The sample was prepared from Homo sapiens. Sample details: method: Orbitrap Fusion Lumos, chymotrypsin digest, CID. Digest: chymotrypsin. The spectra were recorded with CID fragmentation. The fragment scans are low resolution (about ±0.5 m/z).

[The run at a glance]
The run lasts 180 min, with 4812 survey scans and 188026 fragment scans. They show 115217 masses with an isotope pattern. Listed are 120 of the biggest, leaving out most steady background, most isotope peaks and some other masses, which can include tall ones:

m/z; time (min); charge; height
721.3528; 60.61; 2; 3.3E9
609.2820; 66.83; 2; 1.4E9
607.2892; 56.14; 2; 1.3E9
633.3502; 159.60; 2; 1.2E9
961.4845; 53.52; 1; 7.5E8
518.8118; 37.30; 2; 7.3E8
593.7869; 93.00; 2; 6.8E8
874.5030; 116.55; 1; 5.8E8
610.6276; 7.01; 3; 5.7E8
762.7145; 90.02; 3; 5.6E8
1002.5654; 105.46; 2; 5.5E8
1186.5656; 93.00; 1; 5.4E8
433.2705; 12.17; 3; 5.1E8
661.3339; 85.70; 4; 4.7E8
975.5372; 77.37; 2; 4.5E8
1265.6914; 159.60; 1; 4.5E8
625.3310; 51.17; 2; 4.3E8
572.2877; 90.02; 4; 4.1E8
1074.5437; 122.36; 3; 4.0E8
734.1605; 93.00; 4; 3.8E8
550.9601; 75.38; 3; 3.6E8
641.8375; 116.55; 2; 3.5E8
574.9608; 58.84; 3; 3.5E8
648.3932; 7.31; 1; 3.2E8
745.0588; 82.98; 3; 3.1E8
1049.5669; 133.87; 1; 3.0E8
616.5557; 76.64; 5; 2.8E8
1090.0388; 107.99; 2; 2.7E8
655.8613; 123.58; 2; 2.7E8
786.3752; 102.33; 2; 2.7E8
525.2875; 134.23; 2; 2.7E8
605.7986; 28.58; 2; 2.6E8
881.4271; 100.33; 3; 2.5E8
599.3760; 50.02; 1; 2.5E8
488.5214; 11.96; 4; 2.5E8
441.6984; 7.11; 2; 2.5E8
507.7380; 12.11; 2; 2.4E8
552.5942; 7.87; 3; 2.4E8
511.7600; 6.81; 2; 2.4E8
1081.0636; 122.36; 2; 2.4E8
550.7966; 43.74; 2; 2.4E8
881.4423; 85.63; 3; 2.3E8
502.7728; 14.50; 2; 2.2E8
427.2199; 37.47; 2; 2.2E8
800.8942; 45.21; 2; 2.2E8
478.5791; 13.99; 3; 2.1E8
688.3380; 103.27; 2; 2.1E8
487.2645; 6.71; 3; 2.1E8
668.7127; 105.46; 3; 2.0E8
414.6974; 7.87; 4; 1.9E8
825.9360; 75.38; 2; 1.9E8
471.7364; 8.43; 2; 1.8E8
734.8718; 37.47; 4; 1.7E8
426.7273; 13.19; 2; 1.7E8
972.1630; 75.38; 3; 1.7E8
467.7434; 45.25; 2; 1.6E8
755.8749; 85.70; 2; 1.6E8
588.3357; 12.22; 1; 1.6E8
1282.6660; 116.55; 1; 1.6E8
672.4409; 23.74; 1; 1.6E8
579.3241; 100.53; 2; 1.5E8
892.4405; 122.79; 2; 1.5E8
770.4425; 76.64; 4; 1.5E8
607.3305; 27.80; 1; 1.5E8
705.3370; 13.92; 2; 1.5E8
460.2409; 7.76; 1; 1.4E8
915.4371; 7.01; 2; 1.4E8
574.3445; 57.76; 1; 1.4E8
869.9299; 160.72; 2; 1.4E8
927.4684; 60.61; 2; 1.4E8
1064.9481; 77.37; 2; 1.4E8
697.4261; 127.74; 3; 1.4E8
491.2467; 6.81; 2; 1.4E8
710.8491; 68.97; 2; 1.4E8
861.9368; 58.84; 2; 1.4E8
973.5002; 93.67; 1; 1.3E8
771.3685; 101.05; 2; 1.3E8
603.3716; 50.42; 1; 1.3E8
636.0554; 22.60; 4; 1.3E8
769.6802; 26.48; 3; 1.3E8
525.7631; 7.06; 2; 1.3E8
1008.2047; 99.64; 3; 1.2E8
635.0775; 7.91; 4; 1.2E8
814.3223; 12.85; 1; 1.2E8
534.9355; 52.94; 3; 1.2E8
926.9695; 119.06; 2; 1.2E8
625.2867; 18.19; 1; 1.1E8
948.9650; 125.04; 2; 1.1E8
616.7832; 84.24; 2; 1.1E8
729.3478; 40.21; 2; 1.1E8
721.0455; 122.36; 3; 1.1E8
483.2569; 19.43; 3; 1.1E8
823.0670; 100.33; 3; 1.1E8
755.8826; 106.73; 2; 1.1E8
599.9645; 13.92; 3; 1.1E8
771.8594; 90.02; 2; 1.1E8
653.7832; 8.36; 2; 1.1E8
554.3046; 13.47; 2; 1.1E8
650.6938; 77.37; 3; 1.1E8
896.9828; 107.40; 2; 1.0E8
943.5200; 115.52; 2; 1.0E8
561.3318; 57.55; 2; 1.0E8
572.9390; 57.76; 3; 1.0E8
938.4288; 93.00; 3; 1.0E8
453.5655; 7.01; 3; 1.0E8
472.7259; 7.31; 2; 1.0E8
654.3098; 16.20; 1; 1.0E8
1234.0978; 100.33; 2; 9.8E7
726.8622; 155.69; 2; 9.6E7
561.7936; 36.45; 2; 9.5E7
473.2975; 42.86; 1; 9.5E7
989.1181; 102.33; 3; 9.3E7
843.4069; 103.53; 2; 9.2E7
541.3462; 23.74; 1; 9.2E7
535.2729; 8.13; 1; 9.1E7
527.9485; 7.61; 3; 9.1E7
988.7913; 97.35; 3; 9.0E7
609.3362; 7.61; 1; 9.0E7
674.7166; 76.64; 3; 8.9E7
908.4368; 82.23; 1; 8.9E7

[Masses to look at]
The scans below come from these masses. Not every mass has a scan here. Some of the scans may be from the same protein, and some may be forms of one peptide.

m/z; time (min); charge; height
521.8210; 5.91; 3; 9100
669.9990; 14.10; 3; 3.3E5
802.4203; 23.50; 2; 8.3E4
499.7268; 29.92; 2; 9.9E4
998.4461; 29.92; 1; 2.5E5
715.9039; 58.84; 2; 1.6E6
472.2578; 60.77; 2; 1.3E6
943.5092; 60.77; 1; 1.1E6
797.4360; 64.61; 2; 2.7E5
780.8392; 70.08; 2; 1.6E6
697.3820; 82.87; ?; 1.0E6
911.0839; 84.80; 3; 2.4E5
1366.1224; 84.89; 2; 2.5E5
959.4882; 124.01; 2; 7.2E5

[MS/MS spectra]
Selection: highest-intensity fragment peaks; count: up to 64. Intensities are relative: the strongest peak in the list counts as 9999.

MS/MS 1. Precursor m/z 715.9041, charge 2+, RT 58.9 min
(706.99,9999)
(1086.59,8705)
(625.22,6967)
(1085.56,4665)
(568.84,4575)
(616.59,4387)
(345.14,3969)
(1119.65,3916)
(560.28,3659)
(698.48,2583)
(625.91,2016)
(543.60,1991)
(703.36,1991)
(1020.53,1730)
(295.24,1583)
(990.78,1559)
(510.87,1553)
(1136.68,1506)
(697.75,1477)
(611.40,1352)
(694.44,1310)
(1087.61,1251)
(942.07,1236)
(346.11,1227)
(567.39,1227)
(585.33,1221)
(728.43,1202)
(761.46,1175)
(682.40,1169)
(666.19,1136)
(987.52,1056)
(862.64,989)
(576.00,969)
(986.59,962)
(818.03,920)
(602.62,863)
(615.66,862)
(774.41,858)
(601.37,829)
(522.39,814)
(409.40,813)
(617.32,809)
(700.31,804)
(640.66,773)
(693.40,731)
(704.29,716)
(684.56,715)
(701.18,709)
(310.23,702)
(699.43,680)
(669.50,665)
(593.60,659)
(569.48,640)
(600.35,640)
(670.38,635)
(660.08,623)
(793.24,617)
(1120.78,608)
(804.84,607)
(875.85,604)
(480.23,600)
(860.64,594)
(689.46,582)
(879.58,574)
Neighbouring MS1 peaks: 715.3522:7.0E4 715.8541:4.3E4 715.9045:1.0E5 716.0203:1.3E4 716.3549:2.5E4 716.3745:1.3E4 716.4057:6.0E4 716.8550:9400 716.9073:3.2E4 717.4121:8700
Fragment assignments: 295.24 [y2], 703.36 [y6], 774.41 [y7], 728.43 [b7], 1136.68 [b11], 568.84 [b11²⁺], 1020.53 [b10-NH3], 1119.65 [b11-NH3], 706.99 [p-H2O²⁺], 704.29 [y6 iso1], 1120.78 [b11-NH3 iso1]
Best match: QQKSGQAPVLVIY
Conf.: high, 90%
Protein: Immunoglobulin lambda variable 3-10 (IGLV3-10, A0A075B6K4)

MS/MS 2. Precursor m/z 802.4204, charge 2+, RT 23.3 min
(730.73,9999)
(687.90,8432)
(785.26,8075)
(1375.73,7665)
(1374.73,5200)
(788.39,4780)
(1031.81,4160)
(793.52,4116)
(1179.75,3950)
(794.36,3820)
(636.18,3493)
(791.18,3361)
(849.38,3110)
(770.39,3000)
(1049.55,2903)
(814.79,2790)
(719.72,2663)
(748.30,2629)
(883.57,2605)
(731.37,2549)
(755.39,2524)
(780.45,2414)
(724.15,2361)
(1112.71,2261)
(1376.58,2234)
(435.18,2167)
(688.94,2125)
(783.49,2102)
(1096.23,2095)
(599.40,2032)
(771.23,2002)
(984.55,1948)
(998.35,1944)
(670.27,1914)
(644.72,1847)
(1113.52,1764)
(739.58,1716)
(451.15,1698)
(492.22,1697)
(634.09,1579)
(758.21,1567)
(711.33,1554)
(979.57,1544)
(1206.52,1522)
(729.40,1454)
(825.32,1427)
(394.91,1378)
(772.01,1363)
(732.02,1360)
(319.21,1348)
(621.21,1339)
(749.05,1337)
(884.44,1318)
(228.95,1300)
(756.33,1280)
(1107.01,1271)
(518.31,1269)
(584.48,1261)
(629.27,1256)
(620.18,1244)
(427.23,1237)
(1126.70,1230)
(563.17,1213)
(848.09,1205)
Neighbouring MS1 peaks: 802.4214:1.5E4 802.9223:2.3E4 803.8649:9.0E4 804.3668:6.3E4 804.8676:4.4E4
Fragment assignments: 435.18 [y4], 492.22 [y5], 563.17 [y6], 620.18 [y7], 748.30 [y8], 849.38 [y9], 1049.55 [y11], 1374.73 [y14], 687.90 [y14²⁺], 755.39 [b7], 984.55 [b9], 1112.71 [b11], 634.09 [b13²⁺], 731.37 [y8-NH3], 793.52 [p-H2O²⁺], 756.33 [b7 iso1], 1113.52 [b11 iso1]
Best match: TKPVEAETKGAGPATF
Conf.: very high, 99%

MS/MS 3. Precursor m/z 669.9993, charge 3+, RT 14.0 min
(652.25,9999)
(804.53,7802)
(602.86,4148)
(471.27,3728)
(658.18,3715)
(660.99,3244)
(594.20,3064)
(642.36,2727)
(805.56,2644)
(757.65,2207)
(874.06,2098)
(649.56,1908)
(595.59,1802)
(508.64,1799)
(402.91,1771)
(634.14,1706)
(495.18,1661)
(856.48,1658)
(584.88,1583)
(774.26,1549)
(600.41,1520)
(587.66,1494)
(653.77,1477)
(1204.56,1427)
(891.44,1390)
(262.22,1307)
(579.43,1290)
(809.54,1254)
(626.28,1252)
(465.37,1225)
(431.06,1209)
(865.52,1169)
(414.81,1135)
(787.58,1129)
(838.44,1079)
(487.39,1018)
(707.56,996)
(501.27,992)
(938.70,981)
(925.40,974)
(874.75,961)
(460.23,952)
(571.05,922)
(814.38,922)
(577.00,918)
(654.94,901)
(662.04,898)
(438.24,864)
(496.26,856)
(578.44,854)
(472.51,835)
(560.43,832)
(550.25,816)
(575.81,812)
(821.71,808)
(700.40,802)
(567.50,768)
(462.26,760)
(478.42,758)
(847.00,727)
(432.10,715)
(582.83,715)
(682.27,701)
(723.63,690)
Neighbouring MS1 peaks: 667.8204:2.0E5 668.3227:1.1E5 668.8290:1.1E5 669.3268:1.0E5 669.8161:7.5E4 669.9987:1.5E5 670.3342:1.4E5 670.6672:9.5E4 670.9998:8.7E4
Fragment assignments: 495.18 [y4], 594.20 [y5], 804.53 [y7], 402.91 [y7²⁺], 891.44 [y8], 723.63 [y13²⁺], 774.26 [y14²⁺], 809.54 [y15²⁺], 874.06 [y16²⁺], 462.26 [b4], 700.40 [b6], 414.81 [b7²⁺], 465.37 [b8²⁺], 508.64 [b9²⁺], 1204.56 [b11], 602.86 [b11²⁺], 757.65 [b14²⁺], 821.71 [b15²⁺], 938.70 [b17²⁺], 682.27 [b6-H2O], 550.25 [b10-H2O²⁺], 642.36 [b12-H2O²⁺], 262.22 [b2 or y2-H2O], 707.56 [y6 or b13²⁺], 805.56 [y7 iso1]
Best match: TC(+57.02)EATHKTSTSPIVKSFN
Conf.: very high, 99%

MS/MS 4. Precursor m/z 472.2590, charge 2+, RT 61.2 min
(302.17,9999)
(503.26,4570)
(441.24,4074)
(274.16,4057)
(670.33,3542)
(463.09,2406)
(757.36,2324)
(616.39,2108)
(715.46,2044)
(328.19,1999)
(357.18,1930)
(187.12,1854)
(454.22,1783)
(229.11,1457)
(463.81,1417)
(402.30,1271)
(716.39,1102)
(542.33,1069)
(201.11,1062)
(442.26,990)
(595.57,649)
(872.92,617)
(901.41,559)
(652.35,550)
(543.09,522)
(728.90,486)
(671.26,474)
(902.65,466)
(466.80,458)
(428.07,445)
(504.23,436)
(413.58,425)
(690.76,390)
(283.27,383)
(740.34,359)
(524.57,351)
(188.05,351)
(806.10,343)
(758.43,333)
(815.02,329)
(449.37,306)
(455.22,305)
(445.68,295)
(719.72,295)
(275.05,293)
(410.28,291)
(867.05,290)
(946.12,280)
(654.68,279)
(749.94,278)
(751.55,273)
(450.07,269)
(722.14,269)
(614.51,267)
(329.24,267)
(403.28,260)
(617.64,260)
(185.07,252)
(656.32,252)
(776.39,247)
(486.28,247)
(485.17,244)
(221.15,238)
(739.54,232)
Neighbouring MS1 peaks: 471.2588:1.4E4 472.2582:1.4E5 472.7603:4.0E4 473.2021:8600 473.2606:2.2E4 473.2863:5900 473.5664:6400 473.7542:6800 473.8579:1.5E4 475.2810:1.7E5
Fragment assignments: 187.12 [y2], 274.16 [y3], 402.30 [y4], 503.26 [y5], 616.39 [y6], 715.46 [y7], 229.11 [b2], 328.19 [b3], 441.24 [b4], 542.33 [b5], 670.33 [b6], 757.36 [b7], 485.17 [y5-H2O], 486.28 [y5-NH3], 652.35 [b6-H2O], 740.34 [b7-NH3], 201.11 [a2], 463.09 [p-H2O²⁺], 403.28 [y4 iso1], 442.26 [b4 iso1], 504.23 [y5 iso1], 671.26 [b6 iso1], 716.39 [y7 iso1], 758.43 [b7 iso1]
Best match: DIVLTQSPA
Conf.: very high, 99%

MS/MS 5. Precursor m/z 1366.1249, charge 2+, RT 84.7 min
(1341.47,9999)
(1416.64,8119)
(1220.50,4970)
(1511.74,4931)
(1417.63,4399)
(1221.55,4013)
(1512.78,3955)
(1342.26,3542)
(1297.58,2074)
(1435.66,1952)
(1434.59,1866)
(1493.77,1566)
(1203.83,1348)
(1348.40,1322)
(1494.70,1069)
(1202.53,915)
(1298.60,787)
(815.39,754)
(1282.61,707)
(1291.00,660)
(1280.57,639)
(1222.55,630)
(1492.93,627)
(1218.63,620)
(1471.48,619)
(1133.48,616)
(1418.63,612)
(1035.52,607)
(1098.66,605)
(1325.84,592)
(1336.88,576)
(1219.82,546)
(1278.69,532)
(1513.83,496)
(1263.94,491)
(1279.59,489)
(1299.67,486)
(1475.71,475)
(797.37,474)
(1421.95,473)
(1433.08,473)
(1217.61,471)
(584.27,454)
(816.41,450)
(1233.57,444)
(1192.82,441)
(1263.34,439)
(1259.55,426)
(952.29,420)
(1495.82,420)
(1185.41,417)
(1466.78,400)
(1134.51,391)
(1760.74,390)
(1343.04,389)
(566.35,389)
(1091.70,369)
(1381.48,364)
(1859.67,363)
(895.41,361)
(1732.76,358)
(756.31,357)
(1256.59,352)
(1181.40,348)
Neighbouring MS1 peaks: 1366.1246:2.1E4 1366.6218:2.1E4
Fragment assignments: 1133.48 [y11], 1220.50 [y12], 1434.59 [y14], 584.27 [b6], 1297.58 [b14], 1511.74 [b16], 1202.53 [y12-H2O], 566.35 [b6-H2O], 895.41 [b10-NH3], 1280.57 [b14-NH3], 1493.77 [b16-H2O], 1134.51 [y11 iso1], 1221.55 [y12 iso1], 1298.60 [b14 iso1], 1435.66 [y14 iso1], 1512.78 [b16 iso1]
Best match: TQPASVSGSPGQSITISC(+57.02)TGTSSDVGSY
Conf.: low, 60%
Not ruled out: another sequence or form [low, 40%]
Protein: Immunoglobulin lambda variable 2-23 (IGLV2-23, P01705), if the peptide is right

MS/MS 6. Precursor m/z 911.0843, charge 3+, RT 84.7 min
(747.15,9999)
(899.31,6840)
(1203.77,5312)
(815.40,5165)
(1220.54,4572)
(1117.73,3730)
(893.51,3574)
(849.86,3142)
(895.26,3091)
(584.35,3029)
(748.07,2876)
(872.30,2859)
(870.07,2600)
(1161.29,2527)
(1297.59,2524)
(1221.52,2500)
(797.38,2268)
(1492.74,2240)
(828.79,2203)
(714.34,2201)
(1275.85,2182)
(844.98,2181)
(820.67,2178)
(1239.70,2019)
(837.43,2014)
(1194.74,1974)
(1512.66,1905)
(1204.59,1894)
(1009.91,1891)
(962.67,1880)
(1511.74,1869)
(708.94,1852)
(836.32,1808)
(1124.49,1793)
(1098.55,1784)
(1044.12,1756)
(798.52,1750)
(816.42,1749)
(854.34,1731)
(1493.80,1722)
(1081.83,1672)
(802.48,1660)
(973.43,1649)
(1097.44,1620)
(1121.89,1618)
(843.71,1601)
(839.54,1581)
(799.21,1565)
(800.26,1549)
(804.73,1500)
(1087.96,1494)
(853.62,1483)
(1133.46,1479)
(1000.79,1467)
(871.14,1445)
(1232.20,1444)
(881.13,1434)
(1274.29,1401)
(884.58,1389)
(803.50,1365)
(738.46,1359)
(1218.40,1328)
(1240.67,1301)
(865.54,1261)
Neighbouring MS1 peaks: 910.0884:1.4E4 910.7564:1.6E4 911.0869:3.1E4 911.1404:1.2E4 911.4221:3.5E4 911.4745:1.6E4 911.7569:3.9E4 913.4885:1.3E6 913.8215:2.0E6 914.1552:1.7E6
Fragment assignments: 714.34 [y7], 872.30 [y9], 973.43 [y10], 1133.46 [y11], 1220.54 [y12], 584.35 [b6], 1297.59 [b14], 1511.74 [b16], 1203.77 [b25²⁺], 1232.20 [b26²⁺], 1275.85 [b27²⁺], 854.34 [y9-H2O], 1044.12 [b22-H2O²⁺], 1194.74 [b25-H2O²⁺], 797.38 [b9-H2O or y8-H2O], 815.40 [y8 or b9], 1221.52 [y12 iso1], 1512.66 [b16 iso1]
Best match: TQPASVSGSPGQSITISC(+57.02)TGTSSDVGSY
Conf.: high, 90%
Protein: Immunoglobulin lambda variable 2-23 (IGLV2-23, P01705)

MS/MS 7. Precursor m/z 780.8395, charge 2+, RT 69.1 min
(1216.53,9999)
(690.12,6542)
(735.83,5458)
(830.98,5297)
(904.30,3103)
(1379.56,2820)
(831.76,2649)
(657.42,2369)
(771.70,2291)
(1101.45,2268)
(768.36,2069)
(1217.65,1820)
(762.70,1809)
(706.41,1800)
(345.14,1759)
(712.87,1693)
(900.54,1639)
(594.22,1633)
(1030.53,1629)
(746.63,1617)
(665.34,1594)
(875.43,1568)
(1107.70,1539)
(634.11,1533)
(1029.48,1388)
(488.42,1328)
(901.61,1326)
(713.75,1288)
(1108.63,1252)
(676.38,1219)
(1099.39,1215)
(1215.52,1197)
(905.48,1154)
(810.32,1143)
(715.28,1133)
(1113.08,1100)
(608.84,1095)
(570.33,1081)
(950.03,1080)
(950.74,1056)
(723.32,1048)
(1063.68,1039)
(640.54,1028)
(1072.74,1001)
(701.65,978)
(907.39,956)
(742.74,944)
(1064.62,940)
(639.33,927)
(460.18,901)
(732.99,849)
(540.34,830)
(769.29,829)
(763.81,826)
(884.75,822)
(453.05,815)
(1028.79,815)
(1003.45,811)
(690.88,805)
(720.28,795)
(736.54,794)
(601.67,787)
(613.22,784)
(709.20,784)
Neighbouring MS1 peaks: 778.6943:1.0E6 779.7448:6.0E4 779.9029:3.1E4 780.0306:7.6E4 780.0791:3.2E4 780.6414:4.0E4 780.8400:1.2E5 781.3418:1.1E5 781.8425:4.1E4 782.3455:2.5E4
Fragment assignments: 345.14 [y2], 460.18 [y3], 904.30 [y7], 570.33 [b6], 657.42 [b7], 1030.53 [b10], 1101.45 [b11], 1216.53 [b12], 1379.56 [b13], 639.33 [b7-H2O], 768.36 [b8-H2O], 771.70 [p-H2O²⁺], 769.29 [b8-H2O iso1], 905.48 [y7 iso1], 1217.65 [b12 iso1]
Best match: AISGLQSEDEADYY
Conf.: moderate, 75%
Not ruled out: TISGAQVEDEADYY [very low, 5%]; TISGVQAEDEADYY [very low, 5%]
More than one sequence is compatible with the scan.
Protein: Immunoglobulin lambda variable 1-44 (IGLV1-44, P01699) (or a close relative), if the peptide is right

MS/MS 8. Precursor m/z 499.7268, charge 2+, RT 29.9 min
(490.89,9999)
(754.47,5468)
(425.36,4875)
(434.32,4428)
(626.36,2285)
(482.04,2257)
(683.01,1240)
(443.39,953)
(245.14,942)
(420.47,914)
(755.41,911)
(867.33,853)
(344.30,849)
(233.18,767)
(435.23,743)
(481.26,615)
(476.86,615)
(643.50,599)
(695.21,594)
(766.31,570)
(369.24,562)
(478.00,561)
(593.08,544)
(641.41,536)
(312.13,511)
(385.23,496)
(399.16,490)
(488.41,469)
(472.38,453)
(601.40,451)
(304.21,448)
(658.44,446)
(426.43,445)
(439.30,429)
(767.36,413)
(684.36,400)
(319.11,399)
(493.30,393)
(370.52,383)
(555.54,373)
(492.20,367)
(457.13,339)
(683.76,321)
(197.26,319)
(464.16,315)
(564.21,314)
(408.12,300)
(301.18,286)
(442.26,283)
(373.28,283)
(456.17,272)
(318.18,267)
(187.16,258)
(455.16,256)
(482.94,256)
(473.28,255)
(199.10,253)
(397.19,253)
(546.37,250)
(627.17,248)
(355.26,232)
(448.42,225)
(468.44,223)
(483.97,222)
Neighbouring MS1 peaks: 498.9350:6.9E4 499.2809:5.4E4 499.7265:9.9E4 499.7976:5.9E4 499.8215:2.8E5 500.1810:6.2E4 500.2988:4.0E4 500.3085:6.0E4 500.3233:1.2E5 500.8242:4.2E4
Fragment assignments: 233.18 [y2], 304.21 [y3], 319.11 [b4], 564.21 [b7], 695.21 [b8], 766.31 [b9], 867.33 [b10], 301.18 [b4-H2O], 490.89 [p-H2O²⁺]
Best match: SGSSSGTMATL
Conf.: very high, 98%
Protein: Immunoglobulin lambda variable 3-10 (IGLV3-10, A0A075B6K4)

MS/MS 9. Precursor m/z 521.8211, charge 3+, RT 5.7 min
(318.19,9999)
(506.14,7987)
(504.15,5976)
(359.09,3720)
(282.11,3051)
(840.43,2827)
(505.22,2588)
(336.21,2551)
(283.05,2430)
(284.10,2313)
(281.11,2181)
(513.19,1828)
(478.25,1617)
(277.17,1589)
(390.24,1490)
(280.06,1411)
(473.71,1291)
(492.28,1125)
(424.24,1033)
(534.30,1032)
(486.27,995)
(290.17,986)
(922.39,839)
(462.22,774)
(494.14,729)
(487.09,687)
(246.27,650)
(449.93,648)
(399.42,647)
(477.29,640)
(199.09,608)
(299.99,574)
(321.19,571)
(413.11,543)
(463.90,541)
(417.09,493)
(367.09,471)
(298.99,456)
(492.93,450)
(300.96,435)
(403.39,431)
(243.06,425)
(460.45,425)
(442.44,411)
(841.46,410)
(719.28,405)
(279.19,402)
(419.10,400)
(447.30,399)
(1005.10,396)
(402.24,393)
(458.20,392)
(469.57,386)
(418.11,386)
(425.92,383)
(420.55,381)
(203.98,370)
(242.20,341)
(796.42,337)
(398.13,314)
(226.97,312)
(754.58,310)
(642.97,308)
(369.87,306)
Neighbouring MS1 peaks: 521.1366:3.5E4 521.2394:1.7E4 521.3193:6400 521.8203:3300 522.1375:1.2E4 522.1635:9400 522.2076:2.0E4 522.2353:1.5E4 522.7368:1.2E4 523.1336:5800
Fragment assignments: no assignments
Best match: no reliable match

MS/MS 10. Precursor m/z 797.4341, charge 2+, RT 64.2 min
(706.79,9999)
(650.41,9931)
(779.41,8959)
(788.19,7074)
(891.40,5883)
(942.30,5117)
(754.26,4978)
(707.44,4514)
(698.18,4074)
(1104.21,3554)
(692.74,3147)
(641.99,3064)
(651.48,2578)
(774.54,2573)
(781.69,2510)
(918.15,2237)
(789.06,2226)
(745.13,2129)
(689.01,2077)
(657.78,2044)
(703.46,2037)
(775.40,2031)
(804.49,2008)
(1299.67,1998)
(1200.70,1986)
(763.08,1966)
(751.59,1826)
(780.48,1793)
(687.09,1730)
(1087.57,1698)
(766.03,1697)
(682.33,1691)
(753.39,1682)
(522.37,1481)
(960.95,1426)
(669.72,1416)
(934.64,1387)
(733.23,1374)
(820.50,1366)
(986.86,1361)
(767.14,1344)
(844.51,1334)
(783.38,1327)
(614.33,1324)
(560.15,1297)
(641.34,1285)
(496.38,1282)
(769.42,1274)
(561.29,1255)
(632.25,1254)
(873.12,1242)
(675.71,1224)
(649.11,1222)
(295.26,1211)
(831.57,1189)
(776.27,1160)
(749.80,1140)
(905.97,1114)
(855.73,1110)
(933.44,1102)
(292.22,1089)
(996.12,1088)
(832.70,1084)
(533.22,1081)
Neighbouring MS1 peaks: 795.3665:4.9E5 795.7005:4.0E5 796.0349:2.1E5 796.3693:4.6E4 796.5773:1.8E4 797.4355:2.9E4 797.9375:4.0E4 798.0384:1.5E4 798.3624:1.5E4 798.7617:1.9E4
Compared with scan 1, the neutral mass is about 163.06 Da heavier. Recurring here: scan 1's y2, y6 and y7. Moved by the same mass, divided by the ion's charge: that scan's b7 to 891.40 (b8 here), b11 to 1299.67 (b12 here), b11²⁺ to 650.41 (b12²⁺ here).
Fragment assignments: 295.26 [y2], 703.46 [y6], 774.54 [y7], 292.22 [b2], 820.50 [b7], 891.40 [b8], 1087.57 [b10], 1200.70 [b11], 1299.67 [b12], 650.41 [b12²⁺], 788.19 [p-H2O²⁺]
Best match: YQQKSGQAPVLVIY
Conf.: very high, 99%
Protein: Immunoglobulin lambda variable 3-10 (IGLV3-10, A0A075B6K4)

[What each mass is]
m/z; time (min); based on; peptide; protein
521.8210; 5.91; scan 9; unlabelled; -
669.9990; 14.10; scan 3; TC(+57.02)EATHKTSTSPIVKSFN; -
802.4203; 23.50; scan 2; TKPVEAETKGAGPATF; -
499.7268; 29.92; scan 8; SGSSSGTMATL; IGLV3-10
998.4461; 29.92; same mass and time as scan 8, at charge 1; SGSSSGTMATL; IGLV3-10
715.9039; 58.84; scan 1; QQKSGQAPVLVIY; IGLV3-10
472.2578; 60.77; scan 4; DIVLTQSPA; -
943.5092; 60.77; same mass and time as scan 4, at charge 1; DIVLTQSPA; -
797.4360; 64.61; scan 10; YQQKSGQAPVLVIY; IGLV3-10
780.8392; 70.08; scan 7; AISGLQSEDEADYY (uncertain); IGLV1-44 (or a close relative), if the peptide is right
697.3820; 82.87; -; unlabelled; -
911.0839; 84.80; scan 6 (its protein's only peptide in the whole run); TQPASVSGSPGQSITISC(+57.02)TGTSSDVGSY; IGLV2-23 (rests on one peptide)
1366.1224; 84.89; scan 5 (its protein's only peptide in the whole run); TQPASVSGSPGQSITISC(+57.02)TGTSSDVGSY (uncertain); IGLV2-23, if the peptide is right (rests on one peptide)
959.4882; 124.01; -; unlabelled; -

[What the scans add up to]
- Scans 1, 8 and 10: 3 peptides of Immunoglobulin lambda variable 3-10 (IGLV3-10, A0A075B6K4). These scans cover residues 54-67 and 81-91 of its 115 residues.